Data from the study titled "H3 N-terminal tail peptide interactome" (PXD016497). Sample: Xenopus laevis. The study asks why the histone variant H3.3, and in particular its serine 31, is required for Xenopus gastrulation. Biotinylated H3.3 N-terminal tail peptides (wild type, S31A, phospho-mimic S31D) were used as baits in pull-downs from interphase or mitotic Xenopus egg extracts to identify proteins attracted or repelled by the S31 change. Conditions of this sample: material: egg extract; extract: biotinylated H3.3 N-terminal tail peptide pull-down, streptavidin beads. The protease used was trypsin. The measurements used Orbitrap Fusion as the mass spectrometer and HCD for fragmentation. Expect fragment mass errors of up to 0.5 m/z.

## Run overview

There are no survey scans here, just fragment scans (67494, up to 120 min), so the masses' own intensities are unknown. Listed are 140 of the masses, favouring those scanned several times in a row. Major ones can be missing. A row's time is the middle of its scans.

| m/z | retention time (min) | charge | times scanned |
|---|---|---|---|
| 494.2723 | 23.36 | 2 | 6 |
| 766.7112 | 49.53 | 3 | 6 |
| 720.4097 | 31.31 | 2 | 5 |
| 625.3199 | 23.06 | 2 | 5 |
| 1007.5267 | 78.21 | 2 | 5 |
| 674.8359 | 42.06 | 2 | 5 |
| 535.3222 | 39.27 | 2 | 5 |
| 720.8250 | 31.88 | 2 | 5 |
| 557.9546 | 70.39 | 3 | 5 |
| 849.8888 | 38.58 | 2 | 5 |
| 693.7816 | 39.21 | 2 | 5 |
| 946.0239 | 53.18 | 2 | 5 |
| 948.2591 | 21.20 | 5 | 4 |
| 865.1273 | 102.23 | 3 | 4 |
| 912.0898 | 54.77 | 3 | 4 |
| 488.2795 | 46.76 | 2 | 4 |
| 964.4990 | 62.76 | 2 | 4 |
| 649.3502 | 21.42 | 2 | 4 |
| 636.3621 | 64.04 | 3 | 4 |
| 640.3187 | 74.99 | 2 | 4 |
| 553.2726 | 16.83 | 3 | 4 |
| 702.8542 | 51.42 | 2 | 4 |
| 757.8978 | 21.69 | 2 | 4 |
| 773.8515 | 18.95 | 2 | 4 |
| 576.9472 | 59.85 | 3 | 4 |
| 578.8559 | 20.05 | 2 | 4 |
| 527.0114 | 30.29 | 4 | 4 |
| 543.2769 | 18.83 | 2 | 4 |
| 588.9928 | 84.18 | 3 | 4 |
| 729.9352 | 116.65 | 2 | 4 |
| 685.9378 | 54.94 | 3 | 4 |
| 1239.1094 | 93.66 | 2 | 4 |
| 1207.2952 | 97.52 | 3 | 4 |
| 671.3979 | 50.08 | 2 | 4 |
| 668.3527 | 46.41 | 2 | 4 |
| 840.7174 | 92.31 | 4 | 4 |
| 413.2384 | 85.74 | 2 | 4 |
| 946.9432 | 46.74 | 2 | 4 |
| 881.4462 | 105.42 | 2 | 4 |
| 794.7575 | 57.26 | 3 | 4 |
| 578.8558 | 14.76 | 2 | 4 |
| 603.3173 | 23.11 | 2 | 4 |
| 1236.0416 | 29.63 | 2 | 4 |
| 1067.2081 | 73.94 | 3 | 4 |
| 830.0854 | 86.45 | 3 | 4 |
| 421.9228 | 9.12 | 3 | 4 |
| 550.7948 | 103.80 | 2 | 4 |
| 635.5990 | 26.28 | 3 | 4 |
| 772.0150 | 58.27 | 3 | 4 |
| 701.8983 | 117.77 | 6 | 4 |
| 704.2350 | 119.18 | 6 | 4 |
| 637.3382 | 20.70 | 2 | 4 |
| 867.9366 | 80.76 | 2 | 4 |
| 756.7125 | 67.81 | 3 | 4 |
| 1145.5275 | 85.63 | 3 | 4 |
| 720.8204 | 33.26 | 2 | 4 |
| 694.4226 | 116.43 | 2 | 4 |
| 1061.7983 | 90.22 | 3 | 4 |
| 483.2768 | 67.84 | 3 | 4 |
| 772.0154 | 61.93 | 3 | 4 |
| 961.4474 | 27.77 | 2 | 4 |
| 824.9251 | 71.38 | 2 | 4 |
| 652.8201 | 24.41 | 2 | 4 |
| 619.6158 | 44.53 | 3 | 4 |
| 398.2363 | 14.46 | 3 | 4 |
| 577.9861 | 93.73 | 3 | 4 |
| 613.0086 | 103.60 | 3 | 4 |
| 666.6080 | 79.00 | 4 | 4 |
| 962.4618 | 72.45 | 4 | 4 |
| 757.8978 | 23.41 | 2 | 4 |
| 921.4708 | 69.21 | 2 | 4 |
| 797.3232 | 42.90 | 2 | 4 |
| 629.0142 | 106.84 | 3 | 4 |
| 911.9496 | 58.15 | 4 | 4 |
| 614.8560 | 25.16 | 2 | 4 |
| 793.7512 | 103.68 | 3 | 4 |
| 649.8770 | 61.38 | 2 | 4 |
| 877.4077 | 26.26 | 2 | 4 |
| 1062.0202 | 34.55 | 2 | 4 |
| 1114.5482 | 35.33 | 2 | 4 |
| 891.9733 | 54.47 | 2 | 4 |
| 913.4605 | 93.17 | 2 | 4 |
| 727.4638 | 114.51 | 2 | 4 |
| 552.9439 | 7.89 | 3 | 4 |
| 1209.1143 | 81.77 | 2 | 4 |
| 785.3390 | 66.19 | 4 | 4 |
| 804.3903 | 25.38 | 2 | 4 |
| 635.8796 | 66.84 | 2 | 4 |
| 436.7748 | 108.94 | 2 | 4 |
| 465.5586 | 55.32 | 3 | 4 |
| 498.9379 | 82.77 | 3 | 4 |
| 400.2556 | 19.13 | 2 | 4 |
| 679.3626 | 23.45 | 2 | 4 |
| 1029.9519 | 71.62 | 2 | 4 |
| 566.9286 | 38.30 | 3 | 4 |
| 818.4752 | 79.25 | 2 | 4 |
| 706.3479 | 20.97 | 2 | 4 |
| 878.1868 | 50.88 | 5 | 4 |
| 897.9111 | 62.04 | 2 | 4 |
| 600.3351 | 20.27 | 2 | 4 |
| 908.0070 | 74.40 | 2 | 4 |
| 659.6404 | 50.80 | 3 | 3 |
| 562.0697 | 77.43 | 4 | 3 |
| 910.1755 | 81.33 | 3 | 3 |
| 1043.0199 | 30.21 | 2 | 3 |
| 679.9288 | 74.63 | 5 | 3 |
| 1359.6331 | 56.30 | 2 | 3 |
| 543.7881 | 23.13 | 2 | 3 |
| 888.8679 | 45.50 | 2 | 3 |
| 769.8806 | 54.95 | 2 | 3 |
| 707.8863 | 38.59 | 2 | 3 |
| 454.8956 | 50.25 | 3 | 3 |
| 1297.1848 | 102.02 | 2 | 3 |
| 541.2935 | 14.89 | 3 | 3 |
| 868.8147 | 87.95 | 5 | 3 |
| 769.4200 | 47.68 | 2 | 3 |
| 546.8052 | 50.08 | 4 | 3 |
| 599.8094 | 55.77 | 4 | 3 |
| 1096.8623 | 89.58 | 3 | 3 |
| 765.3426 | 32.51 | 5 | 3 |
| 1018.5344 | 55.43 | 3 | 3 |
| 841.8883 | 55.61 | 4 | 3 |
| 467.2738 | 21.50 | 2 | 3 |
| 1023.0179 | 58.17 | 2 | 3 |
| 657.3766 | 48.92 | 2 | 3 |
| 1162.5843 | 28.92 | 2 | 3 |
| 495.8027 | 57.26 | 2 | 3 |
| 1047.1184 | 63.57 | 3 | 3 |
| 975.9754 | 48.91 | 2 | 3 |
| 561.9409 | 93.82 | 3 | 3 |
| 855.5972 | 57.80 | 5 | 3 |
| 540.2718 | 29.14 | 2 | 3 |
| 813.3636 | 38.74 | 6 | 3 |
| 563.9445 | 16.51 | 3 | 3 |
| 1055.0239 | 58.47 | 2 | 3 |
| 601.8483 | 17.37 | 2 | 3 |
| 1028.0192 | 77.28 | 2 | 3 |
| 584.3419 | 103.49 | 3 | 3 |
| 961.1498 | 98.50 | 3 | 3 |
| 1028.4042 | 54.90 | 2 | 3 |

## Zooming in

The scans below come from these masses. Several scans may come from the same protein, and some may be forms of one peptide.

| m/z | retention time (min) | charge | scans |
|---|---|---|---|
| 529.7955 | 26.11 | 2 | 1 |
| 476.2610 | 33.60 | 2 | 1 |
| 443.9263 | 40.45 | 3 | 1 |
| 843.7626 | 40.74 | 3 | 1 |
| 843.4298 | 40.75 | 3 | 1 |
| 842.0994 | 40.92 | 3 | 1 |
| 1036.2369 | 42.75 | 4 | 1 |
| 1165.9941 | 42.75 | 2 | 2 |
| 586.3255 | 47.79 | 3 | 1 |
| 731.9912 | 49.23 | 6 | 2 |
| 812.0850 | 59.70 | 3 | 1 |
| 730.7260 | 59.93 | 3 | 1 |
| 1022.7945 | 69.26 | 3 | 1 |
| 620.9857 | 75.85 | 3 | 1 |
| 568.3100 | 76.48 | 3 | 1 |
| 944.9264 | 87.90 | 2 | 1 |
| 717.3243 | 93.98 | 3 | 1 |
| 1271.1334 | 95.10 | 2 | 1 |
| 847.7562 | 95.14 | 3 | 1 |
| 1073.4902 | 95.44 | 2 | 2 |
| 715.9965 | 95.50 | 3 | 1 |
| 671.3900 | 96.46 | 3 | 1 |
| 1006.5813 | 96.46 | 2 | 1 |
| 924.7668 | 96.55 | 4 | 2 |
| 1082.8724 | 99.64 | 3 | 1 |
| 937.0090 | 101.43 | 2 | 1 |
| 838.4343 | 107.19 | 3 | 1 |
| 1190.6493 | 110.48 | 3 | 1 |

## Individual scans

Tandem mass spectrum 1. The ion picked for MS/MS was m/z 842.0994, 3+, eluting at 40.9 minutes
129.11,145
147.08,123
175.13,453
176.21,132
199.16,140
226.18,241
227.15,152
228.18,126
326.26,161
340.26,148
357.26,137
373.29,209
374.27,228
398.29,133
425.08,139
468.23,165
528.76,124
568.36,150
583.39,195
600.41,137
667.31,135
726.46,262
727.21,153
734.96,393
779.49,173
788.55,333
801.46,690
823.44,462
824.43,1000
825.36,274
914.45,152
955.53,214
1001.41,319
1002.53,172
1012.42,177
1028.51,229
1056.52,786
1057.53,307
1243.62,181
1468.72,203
Peptide: VRPAMGNSAATPQNQSLPSEIEVK, probability 90%
Labelled peaks: 147.08 y1 | 801.46 y7 | 914.45 y8 | 1001.41 y9 | 1243.62 y11 | 1468.72 y13 | 734.96 y13^2+ | 726.46 b7 | 955.53 b10 | 1056.52 b11 | 528.76 b11^2+ | 357.26 y3-H2O | 600.41 y5-NH3 | 568.36 b12-H2O^2+ | 1028.51 a11 | 1002.53 y9 isotope | 1057.53 b11 isotope

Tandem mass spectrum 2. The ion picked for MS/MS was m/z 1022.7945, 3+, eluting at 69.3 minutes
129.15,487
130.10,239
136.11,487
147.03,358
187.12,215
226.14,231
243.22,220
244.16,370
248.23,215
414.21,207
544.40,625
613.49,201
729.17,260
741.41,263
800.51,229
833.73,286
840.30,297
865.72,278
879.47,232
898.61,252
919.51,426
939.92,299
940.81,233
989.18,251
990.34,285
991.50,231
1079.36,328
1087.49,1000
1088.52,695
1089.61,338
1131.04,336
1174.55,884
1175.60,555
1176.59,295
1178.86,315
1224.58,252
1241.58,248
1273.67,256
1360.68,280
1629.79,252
Peptide: NQDKDQWYYFDDSSVSPASEDQIVTK via the M+1 peak, probability 90%
Labelled peaks: 147.03 y1 | 248.23 y2 | 919.51 y8 | 1087.49 y10 | 544.40 y10^2+ | 1174.55 y11 | 1273.67 y12 | 1360.68 y13 | 729.17 b6 | 1241.58 b9 | 129.15 y1-H2O | 990.34 y9 or b16^2+ | 136.11 imm. Y | 1088.52 y10 isotope | 1175.60 y11 isotope

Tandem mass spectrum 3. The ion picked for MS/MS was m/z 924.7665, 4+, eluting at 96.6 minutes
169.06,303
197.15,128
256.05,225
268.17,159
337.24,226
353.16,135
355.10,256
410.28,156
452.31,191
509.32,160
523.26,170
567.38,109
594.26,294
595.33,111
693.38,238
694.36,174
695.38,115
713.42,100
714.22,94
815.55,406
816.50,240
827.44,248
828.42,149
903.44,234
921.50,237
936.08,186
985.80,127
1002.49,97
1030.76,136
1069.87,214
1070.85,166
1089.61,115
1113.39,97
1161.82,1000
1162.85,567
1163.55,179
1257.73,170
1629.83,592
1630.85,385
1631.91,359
Peptide: SAPVPVTAPTPAVSVPSPAVAAVPSGVFTDVPISNIRK, probability 90%
Labelled peaks: 827.44 y7 | 1629.83 y15 | 815.55 y15^2+ | 936.08 y18^2+ | 1069.87 y21^2+ | 1113.39 y22^2+ | 1161.82 y23^2+ | 256.05 b3 | 355.10 b4 | 452.31 b5 | 921.50 b10 | 1089.61 b12 | 903.44 b10-H2O | 523.26 a6 | 713.42 y6-NH3 or y21^3+ | 828.42 y7 isotope | 1630.85 y15 isotope

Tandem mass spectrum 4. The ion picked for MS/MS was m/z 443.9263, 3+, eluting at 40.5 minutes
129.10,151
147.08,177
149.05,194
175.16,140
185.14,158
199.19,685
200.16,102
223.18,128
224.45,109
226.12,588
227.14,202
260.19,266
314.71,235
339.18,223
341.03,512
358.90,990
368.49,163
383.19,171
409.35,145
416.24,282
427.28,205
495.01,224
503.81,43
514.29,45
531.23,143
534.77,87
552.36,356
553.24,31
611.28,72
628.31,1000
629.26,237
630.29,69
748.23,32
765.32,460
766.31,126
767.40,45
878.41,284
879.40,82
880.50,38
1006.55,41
Peptide: LLPQIHPDQLR, probability 99%
Labelled peaks: 175.16 y1 | 416.24 y3 | 531.23 y4 | 628.31 y5 | 314.71 y5^2+ | 765.32 y6 | 383.19 y6^2+ | 878.41 y7 | 1006.55 y8 | 503.81 y8^2+ | 552.36 y9^2+ | 368.49 y9^3+ | 514.29 y4-NH3 | 611.28 y5-NH3 | 199.19 a2 | 629.26 y5 isotope | 766.31 y6 isotope | 879.40 y7 isotope

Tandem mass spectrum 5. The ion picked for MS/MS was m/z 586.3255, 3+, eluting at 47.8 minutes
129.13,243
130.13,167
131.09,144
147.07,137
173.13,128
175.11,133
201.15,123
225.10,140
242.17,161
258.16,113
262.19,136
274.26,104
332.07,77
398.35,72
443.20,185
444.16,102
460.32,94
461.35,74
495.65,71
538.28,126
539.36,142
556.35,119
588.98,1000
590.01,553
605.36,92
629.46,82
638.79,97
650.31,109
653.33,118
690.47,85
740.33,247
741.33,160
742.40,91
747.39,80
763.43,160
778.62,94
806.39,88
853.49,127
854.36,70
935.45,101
Peptide: unidentified

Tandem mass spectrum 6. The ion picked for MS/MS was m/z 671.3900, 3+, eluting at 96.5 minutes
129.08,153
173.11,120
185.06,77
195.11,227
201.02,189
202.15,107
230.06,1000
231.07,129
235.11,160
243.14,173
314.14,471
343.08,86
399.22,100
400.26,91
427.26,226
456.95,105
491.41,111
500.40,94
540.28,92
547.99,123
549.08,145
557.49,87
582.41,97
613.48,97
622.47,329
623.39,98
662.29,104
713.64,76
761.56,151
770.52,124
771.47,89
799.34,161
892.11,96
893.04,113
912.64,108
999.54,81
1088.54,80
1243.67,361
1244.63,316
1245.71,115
Peptide: TQLEALLPHVNTIHLSLI, probability 90%
Labelled peaks: 582.41 y5 | 1243.67 y11 | 622.47 y11^2+ | 557.49 y15^3+ | 892.11 y16^2+ | 230.06 b2 | 343.08 b3 | 314.14 y3-H2O | 427.26 y4-H2O | 613.48 y11-H2O^2+ | 1244.63 y11 isotope

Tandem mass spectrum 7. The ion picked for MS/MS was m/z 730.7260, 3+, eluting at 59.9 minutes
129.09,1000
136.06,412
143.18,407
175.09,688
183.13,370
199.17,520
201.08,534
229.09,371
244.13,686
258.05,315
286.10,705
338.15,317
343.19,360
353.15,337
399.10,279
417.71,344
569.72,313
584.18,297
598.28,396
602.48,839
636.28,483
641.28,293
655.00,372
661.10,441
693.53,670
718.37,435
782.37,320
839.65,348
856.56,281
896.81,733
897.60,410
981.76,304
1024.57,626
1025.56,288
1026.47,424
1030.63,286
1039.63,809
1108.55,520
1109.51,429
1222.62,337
Peptide: IDGIIDKTIIGDFQKEQEK, probability 99%
Labelled peaks: 661.10 y5 | 1108.55 y9 | 718.37 y12^2+ | 782.37 y13^2+ | 896.81 y15^2+ | 598.28 y15^3+ | 981.76 y17^2+ | 655.00 y17^3+ | 229.09 b2 | 286.10 b3 | 399.10 b4 | 856.56 b8 | 129.09 y1-H2O | 201.08 a2 | 258.05 a3 | 1109.51 y9 isotope

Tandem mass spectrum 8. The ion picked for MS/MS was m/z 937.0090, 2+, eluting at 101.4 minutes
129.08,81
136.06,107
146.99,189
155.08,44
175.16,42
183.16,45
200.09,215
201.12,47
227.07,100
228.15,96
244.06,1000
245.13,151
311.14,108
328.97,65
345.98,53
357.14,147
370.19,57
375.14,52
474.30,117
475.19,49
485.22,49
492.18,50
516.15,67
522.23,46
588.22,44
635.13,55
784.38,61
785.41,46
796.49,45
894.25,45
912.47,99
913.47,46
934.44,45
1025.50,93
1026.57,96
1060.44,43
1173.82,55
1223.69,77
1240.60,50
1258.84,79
Peptide: not identified

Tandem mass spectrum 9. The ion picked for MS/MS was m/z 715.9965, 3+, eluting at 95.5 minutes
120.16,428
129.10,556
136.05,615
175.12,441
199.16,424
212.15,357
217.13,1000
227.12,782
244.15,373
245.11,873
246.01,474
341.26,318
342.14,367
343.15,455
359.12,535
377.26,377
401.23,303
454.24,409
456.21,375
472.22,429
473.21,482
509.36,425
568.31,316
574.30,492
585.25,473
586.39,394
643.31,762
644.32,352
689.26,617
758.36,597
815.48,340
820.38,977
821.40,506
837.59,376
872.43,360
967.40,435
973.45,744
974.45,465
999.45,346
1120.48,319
Peptide: IYFGQDIPNMFMDSSAGPR, probability 90%
Labelled peaks: 175.12 y1 | 244.15 y5^2+ | 574.30 y6 | 689.26 y7 | 820.38 y8 | 967.40 y9 | 120.16 imm. F | 136.05 imm. Y | 821.40 y8 isotope

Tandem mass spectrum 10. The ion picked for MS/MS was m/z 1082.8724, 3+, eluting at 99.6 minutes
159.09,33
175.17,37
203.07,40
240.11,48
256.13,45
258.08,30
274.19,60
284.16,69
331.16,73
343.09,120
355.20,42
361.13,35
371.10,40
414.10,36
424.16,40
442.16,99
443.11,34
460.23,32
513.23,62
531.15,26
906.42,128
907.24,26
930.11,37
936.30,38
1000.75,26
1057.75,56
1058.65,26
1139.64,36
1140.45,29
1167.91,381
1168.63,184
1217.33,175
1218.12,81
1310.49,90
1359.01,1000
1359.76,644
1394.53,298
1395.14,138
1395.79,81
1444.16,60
Peptide: SDASVAPWVGYNEEETIQQQILALSADRR, probability 90%
Labelled peaks: 331.16 y2 | 936.30 y16^2+ | 1000.75 y17^2+ | 1057.75 y18^2+ | 1167.91 y20^2+ | 1217.33 y21^2+ | 1310.49 y22^2+ | 1359.01 y23^2+ | 906.42 y23^3+ | 1394.53 y24^2+ | 930.11 y24^3+ | 203.07 b2 | 274.19 b3 | 361.13 b4 | 460.23 b5 | 531.15 b6 | 256.13 b3-H2O | 343.09 b4-H2O | 442.16 b5-H2O | 513.23 b6-H2O | 159.09 imm. W | 443.11 b5-H2O isotope

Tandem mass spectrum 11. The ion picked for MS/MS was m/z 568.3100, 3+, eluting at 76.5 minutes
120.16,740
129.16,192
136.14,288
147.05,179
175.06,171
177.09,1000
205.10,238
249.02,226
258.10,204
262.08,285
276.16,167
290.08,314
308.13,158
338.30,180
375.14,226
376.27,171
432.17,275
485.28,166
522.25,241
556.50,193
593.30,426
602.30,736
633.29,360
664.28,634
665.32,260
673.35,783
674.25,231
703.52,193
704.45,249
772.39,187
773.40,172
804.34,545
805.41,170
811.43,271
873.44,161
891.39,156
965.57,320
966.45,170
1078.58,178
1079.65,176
Peptide: GFGSYLLNFASVATKK, probability 99%
Labelled peaks: 147.05 y1 | 376.27 y3 | 633.29 y6 | 704.45 y7 | 965.57 y9 | 1078.58 y10 | 205.10 b2 | 262.08 b3 | 175.06 b4^2+ | 664.28 b13^2+ | 258.10 y2-NH3 | 177.09 a2 | 120.16 imm. F | 136.14 imm. Y | 966.45 y9 isotope

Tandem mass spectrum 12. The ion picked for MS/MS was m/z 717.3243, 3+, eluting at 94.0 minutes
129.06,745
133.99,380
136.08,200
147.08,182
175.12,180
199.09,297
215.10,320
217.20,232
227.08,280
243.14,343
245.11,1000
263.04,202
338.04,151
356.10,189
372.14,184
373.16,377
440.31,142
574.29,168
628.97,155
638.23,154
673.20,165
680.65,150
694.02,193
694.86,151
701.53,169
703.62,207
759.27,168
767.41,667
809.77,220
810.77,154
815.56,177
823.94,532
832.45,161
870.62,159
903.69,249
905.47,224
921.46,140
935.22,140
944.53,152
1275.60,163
Peptide: MKDDNWDKEIEELLQED, probability 99%
Labelled peaks: 133.99 y1 | 263.04 y2 | 680.65 y11^2+ | 905.47 b7 | 1275.60 b10 | 638.23 b10^2+ | 767.41 b12^2+ | 823.94 b13^2+ | 944.53 b15^2+ | 673.20 b16^3+ | 373.16 y3-H2O | 243.14 b2-NH3 | 694.02 b11-H2O^2+ | 245.11 y2-H2O or b4^2+

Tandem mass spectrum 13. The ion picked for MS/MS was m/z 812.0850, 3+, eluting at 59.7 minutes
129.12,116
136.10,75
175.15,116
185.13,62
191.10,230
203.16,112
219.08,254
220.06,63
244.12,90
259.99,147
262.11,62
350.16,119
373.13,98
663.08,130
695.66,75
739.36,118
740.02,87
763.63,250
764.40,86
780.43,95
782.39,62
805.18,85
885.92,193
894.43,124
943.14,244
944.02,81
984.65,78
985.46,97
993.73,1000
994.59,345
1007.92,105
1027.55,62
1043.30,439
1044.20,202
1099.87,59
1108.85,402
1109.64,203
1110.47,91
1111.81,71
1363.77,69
Peptide: AFMVTDEDIRKQEELVQQVR, probability 90%
Labelled peaks: 175.15 y1 | 763.63 y12^2+ | 885.92 y14^2+ | 943.14 y15^2+ | 993.73 y16^2+ | 663.08 y16^3+ | 1043.30 y17^2+ | 1108.85 y18^2+ | 739.36 y18^3+ | 219.08 b2 | 350.16 b3 | 782.39 b13^2+ | 984.65 y16-H2O^2+ | 894.43 b15-H2O^2+ | 1007.92 b17-H2O^2+ | 191.10 a2

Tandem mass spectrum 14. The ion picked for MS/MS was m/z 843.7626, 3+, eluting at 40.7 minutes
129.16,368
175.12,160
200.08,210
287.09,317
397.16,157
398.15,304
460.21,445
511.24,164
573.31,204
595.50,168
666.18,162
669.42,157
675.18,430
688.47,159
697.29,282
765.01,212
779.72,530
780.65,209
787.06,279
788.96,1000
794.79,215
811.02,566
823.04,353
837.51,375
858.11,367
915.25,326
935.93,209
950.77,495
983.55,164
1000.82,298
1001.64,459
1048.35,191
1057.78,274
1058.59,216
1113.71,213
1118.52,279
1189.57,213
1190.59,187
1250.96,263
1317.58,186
Peptide: QSAQLTALAAQQQAAEETDKVNGR via the M+1 peak, probability 99%
Labelled peaks: 175.12 y1 | 573.31 y5 | 688.47 y6 | 460.21 y8^2+ | 1118.52 y10 | 1189.57 y11 | 595.50 y11^2+ | 1317.58 y12 | 823.04 y15^2+ | 858.11 y16^2+ | 915.25 y17^2+ | 950.77 y18^2+ | 1000.82 y19^2+ | 1057.78 y20^2+ | 287.09 b3 | 397.16 b4-H2O | 398.15 b4-NH3 | 511.24 b5-NH3 | 697.29 b14-H2O^2+ or b14-NH3^2+ | 837.51 prec-H2O^3+ | 1190.59 y11 isotope

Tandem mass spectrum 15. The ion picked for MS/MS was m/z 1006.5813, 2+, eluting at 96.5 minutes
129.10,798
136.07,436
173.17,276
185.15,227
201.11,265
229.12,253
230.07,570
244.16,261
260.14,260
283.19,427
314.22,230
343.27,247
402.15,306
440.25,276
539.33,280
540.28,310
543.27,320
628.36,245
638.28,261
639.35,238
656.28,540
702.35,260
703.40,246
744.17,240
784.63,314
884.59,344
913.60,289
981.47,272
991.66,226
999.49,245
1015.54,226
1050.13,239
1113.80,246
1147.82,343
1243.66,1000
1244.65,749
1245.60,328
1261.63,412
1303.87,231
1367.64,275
Same neutral mass as scan 6, in a different charge state and at about the same time. Shared peaks include scan 6's b2, b3 and y11.
Peptide: TQLEALLPHVNTIHLSLI, probability 90%
Labelled peaks: 1243.66 y11 | 230.07 b2 | 343.27 b3 | 543.27 b5 | 656.28 b6 | 784.63 b14^2+ | 884.59 b16^2+ | 314.22 y3-H2O | 991.66 y9-H2O | 638.28 b6-H2O | 628.36 a6 | 1244.65 y11 isotope

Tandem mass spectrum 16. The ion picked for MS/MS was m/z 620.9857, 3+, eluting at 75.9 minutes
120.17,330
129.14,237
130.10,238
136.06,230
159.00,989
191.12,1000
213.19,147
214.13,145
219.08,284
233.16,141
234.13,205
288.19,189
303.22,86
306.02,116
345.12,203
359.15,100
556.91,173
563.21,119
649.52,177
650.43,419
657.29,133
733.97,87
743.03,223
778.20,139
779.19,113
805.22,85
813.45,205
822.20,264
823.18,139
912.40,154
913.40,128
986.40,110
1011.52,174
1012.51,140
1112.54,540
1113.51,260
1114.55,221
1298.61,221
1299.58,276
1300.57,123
Peptide: AFSAWWTVVRPYYSK, probability 99%
Labelled peaks: 234.13 y2 | 657.29 y5 | 813.45 y6 | 912.40 y7 | 1011.52 y8 | 1112.54 y9 | 556.91 y9^2+ | 1298.61 y10 | 743.03 y11^2+ | 778.20 y12^2+ | 822.20 y13^2+ | 219.08 b2 | 306.02 b3 | 563.21 b5 | 129.14 y1-H2O | 130.10 y1-NH3 | 733.97 y11-H2O^2+ | 288.19 b3-H2O | 359.15 b4-H2O | 191.12 a2 | 120.17 imm. F | 136.06 imm. Y | 159.00 imm. W | 1012.51 y8 isotope | 1113.51 y9 isotope

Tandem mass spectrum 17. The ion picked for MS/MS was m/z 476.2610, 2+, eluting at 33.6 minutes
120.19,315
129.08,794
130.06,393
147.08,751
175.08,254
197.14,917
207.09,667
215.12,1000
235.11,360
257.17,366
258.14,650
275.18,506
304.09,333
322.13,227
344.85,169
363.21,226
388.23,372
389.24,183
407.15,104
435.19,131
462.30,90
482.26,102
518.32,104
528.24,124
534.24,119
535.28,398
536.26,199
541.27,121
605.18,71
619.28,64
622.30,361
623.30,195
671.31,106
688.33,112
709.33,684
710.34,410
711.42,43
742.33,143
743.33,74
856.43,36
Peptide: ELSSFIQK, probability 99%
Labelled peaks: 147.08 y1 | 275.18 y2 | 388.23 y3 | 535.28 y4 | 622.30 y5 | 709.33 y6 | 129.08 y1-H2O | 257.17 y2-H2O | 258.14 y2-NH3 | 518.32 y4-NH3 | 605.18 y5-NH3 | 215.12 a2 | 120.19 imm. F | 623.30 y5 isotope | 710.34 y6 isotope

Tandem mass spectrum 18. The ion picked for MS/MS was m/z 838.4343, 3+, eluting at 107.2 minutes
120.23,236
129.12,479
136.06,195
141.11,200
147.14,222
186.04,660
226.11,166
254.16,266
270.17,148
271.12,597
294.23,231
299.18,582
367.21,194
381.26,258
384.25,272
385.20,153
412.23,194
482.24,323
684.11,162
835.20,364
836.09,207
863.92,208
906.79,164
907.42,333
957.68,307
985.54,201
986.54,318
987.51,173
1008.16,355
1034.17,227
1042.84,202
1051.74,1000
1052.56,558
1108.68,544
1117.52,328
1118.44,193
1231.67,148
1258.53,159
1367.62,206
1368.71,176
Peptide: GGALLSTTSGPGFHLMFPFITSFK, probability 99%
Labelled peaks: 147.14 y1 | 294.23 y2 | 381.26 y3 | 482.24 y4 | 986.54 y8 | 1117.52 y9 | 1367.62 y11 | 835.20 y14^2+ | 863.92 y15^2+ | 907.42 y16^2+ | 957.68 y17^2+ | 1008.16 y18^2+ | 1051.74 y19^2+ | 186.04 b3 | 299.18 b4 | 412.23 b5 | 129.12 y1-H2O | 384.25 a5 | 120.23 imm. F | 987.51 y8 isotope | 1118.44 y9 isotope | 1368.71 y11 isotope

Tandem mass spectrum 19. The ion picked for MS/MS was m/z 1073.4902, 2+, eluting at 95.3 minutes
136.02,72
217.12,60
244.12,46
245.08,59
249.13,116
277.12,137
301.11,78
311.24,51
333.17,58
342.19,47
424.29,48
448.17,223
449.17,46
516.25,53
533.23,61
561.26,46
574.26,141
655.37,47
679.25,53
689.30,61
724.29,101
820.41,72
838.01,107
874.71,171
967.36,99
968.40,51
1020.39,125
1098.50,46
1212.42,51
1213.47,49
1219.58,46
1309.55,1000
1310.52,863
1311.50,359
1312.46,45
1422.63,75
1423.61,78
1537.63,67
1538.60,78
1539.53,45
Same neutral mass as scan 9, in a different charge state and at about the same time. The peaks in common include scan 9's y6, y7 and y9.
Peptide: IYFGQDIPNMFMDSSAGPR, probability 99%
Labelled peaks: 574.26 y6 | 689.30 y7 | 967.36 y9 | 1098.50 y10 | 1212.42 y11 | 1309.55 y12 | 655.37 y12^2+ | 1422.63 y13 | 1537.63 y14 | 277.12 b2 | 424.29 b3 | 724.29 b6 | 311.24 y3-H2O | 249.13 a2 | 136.02 imm. Y | 968.40 y9 isotope | 1213.47 y11 isotope | 1310.52 y12 isotope | 1423.61 y13 isotope | 1538.60 y14 isotope

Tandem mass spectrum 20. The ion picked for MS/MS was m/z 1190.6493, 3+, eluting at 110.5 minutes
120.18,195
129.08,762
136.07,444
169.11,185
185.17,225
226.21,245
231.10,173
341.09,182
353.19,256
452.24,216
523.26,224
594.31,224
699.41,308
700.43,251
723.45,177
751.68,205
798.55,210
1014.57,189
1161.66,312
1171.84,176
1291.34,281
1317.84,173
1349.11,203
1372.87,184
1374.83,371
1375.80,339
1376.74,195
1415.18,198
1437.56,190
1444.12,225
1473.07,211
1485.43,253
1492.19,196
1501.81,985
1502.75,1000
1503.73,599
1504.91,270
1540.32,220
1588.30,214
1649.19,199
Peptide: SAPVPVTAPTPAVSVPSPAVAAVPSGVFTDVPISNIR via the M+2 peak, probability 90%
Labelled peaks: 699.41 y6 | 798.55 y7 | 1014.57 y9 | 1161.66 y10 | 1317.84 y12 | 1501.81 y14 | 751.68 y14^2+ | 452.24 b5 | 723.45 b8 | 1540.32 b33^2+ | 523.26 a6 | 1374.83 b15 or y28^2+ | 120.18 imm. F | 1502.75 y14 isotope

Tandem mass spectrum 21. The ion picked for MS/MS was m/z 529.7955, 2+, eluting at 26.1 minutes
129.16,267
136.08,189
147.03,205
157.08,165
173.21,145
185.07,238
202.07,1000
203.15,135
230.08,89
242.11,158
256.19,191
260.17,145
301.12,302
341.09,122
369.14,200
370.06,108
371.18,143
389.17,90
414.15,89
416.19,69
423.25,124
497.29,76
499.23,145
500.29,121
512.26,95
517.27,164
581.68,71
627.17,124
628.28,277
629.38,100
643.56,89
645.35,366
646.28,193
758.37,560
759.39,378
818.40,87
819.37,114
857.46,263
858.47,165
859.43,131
Peptide: SNVLQQELK, probability 99%
Labelled peaks: 147.03 y1 | 260.17 y2 | 389.17 y3 | 517.27 y4 | 645.35 y5 | 758.37 y6 | 857.46 y7 | 202.07 b2 | 301.12 b3 | 414.15 b4 | 129.16 y1-H2O | 242.11 y2-H2O | 371.18 y3-H2O | 499.23 y4-H2O | 628.28 y5-NH3 | 185.07 b2-NH3 | 629.38 y5-NH3 isotope | 646.28 y5 isotope | 858.47 y7 isotope

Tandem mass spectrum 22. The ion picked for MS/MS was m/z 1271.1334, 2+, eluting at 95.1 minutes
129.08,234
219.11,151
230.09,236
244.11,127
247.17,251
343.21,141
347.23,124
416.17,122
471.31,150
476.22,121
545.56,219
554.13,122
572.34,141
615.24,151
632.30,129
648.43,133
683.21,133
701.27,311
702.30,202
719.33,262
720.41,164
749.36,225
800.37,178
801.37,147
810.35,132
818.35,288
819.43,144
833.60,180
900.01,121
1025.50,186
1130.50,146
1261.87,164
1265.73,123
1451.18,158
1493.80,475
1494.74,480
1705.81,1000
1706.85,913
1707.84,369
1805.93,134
Peptide: FVTQSSSVPDPEELEFTTSLISK, probability 90%
Labelled peaks: 347.23 y3 | 648.43 y6 | 749.36 y7 | 1025.50 y9 | 1493.80 y13 | 1705.81 y15 | 247.17 b2 | 476.22 b4 | 129.08 y1-H2O | 230.09 b2-NH3 | 632.30 b6-H2O | 719.33 b7-H2O | 818.35 b8-H2O | 219.11 a2 | 1261.87 prec-H2O^2+ | 1494.74 y13 isotope | 1706.85 y15 isotope

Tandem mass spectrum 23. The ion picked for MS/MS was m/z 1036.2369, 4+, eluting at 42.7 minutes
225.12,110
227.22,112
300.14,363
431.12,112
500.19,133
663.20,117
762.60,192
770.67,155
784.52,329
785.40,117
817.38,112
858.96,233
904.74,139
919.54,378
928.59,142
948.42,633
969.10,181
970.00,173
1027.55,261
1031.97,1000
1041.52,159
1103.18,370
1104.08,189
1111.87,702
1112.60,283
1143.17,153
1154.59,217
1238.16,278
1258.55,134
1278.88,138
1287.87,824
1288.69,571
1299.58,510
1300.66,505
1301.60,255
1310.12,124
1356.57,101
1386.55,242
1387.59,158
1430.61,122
Peptide: unassigned

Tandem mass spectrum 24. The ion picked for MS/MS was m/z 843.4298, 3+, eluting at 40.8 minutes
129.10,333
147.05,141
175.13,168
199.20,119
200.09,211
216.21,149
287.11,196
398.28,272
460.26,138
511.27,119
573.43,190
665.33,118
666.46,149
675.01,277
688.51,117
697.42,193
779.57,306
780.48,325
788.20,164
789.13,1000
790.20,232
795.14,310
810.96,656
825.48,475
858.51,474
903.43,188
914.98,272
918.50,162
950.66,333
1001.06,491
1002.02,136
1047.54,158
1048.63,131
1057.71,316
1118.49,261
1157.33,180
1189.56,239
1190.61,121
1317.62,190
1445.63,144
Peptide: QSAQLTALAAQQQAAEETDKVNGR, probability 99%
Labelled peaks: 175.13 y1 | 573.43 y5 | 688.51 y6 | 918.50 y8 | 1047.54 y9 | 1118.49 y10 | 1189.56 y11 | 1317.62 y12 | 1445.63 y13 | 858.51 y16^2+ | 914.98 y17^2+ | 950.66 y18^2+ | 1001.06 y19^2+ | 1057.71 y20^2+ | 1157.33 y22^2+ | 216.21 b2 | 287.11 b3 | 511.27 b5-NH3 | 1048.63 y9 isotope | 1190.61 y11 isotope

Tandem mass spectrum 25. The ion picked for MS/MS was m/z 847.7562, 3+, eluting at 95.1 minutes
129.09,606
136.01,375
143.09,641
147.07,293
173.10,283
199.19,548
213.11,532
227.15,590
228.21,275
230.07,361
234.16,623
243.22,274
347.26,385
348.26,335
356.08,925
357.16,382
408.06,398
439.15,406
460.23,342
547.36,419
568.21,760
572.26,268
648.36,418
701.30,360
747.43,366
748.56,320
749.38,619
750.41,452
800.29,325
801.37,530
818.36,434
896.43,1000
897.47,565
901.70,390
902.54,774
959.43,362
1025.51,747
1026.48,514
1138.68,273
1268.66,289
The same neutral mass as scan 22, in a different charge state and at about the same time. Shared peaks include scan 22's y3, y6, y7 and y9.
Peptide: FVTQSSSVPDPEELEFTTSLISK, probability 99%
Labelled peaks: 147.07 y1 | 234.16 y2 | 347.26 y3 | 460.23 y4 | 547.36 y5 | 648.36 y6 | 749.38 y7 | 896.43 y8 | 1025.51 y9 | 1138.68 y10 | 747.43 y13^2+ | 129.09 y1-H2O | 818.36 b8-H2O | 897.47 y8 isotope | 1026.48 y9 isotope

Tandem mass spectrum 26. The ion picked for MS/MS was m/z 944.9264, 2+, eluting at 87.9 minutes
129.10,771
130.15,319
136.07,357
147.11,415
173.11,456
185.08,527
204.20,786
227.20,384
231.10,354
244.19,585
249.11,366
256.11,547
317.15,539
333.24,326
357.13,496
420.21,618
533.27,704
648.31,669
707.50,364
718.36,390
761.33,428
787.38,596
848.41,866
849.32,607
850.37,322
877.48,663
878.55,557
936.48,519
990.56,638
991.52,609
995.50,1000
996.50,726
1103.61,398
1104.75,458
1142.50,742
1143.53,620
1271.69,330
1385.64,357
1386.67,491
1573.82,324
Peptide: DSATENEFFSLDLSEGK, probability 99%
Labelled peaks: 147.11 y1 | 204.20 y2 | 333.24 y3 | 420.21 y4 | 533.27 y5 | 648.31 y6 | 761.33 y7 | 848.41 y8 | 995.50 y9 | 1142.50 y10 | 1271.69 y11 | 1385.64 y12 | 129.10 y1-H2O | 185.08 b2-H2O | 256.11 b3-H2O | 357.13 b4-H2O | 849.32 y8 isotope | 996.50 y9 isotope | 1143.53 y10 isotope

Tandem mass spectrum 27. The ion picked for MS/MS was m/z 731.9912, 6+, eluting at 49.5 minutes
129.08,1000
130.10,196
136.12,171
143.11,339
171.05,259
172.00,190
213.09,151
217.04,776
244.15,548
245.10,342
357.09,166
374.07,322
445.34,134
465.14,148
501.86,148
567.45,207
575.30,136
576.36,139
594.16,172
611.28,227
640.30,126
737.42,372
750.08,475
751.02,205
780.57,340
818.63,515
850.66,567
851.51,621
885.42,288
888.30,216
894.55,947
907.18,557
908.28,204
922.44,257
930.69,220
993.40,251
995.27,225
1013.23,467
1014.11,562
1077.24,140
Peptide: unassigned

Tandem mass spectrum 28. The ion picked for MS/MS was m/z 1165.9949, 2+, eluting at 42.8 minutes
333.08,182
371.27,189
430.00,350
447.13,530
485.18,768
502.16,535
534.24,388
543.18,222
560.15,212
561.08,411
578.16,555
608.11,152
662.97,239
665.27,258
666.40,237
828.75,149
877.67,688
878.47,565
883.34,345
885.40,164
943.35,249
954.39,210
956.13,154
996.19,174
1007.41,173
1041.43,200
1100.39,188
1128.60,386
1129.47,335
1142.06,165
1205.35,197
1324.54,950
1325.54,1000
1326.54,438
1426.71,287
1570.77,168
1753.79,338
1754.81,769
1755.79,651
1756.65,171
Peptide: MGGSNMPSGSTPVSSASMMSGQSR, probability 99%
Labelled peaks: 534.24 y5 | 665.27 y6 | 883.34 y8 | 954.39 y9 | 1041.43 y10 | 1128.60 y11 | 1324.54 y13 | 662.97 y13^2+ | 828.75 y17^2+ | 1753.79 y18 | 877.67 y18^2+ | 943.35 y19^2+ | 1100.39 y23^2+ | 333.08 b4 | 578.16 b6 | 1007.41 b11 | 560.15 b6-H2O | 561.08 b6-NH3 | 447.13 b5 or y4 | 1129.47 y11 isotope

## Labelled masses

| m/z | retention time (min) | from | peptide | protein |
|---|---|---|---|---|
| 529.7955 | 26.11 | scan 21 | SNVLQQELK | rabggta.L |
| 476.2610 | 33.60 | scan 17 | ELSSFIQK | GC of Bos taurus, a contaminant |
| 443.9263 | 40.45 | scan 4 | LLPQIHPDQLR | rabggta.L |
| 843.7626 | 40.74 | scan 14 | QSAQLTALAAQQQAAEETDKVNGR via the M+1 peak | syap1.L |
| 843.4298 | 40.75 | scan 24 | QSAQLTALAAQQQAAEETDKVNGR | syap1.L |
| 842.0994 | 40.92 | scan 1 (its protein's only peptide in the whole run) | VRPAMGNSAATPQNQSLPSEIEVK | anapc7.S (rests on one peptide) |
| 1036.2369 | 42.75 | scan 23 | no label | - |
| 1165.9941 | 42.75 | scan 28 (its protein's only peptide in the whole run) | MGGSNMPSGSTPVSSASMMSGQSR | non-specific serine/threonine protein kinase (A0A974H2J2) (rests on one peptide) |
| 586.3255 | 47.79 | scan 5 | no label | - |
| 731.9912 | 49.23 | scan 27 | no label | - |
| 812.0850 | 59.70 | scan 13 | AFMVTDEDIRKQEELVQQVR | mbd3.S |
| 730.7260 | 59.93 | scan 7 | IDGIIDKTIIGDFQKEQEK | syap1.L |
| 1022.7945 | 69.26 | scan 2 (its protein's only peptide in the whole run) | NQDKDQWYYFDDSSVSPASEDQIVTK via the M+1 peak | Ubiquitin carboxyl-terminal hydrolase (A0A974D4S7) (rests on one peptide) |
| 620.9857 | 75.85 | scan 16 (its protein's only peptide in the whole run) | AFSAWWTVVRPYYSK | Uncharacterized protein (A0A974C1N3) (rests on one peptide) |
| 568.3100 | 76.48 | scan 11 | GFGSYLLNFASVATKK | syap1.L |
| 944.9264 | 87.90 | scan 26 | DSATENEFFSLDLSEGK | rabggta.L |
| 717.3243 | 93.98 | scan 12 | MKDDNWDKEIEELLQED | syap1.L |
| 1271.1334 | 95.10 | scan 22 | FVTQSSSVPDPEELEFTTSLISK | rabggta.L |
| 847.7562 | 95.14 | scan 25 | FVTQSSSVPDPEELEFTTSLISK | rabggta.L |
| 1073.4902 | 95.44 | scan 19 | IYFGQDIPNMFMDSSAGPR | erlin2-a |
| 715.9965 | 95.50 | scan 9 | IYFGQDIPNMFMDSSAGPR | erlin2-a |
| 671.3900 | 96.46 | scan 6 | TQLEALLPHVNTIHLSLI | rabggta.L |
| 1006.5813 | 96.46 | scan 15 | TQLEALLPHVNTIHLSLI | rabggta.L |
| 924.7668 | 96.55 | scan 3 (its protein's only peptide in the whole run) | SAPVPVTAPTPAVSVPSPAVAAVPSGVFTDVPISNIRK | Dihydrolipoamide acetyltransferase component of pyruvate dehydrogenase complex (A0A974BQI0) (rests on one peptide) |
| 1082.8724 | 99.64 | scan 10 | SDASVAPWVGYNEEETIQQQILALSADRR | syap1.L |
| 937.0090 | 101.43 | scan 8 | no label | - |
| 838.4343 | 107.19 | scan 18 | GGALLSTTSGPGFHLMFPFITSFK | erlin2-a |
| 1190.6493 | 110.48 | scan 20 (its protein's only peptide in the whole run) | SAPVPVTAPTPAVSVPSPAVAAVPSGVFTDVPISNIR via the M+2 peak | Dihydrolipoamide acetyltransferase component of pyruvate dehydrogenase complex (A0A974BQI0) (rests on one peptide) |

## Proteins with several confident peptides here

- Scans 3 and 20: 2 peptides of Dihydrolipoamide acetyltransferase component of pyruvate dehydrogenase complex (XELAEV_18000304mg, A0A974BQI0). These scans cover residues 373-410 of its 595 residues.
- Scans 4, 6, 15, 21, 22, 25 and 26: 5 peptides of Geranylgeranyl transferase type-2 subunit alpha (rabggta.L, Q6DDV4). These scans cover residues 151-173, 187-197, 339-364 and 548-565 of its 565 residues.
- Scans 7, 10, 11, 12, 14 and 24: 5 peptides of Synapse-associated protein 1 (syap1.L, Q6IR97). These scans cover residues 68-83, 104-122, 132-160, 223-246 and 345-361 of its 361 residues.
- Scans 9, 18 and 19: 2 peptides of Erlin-2-A (erlin2-a, Q5XH03). These scans cover residues 37-60 and 295-313 of its 335 residues.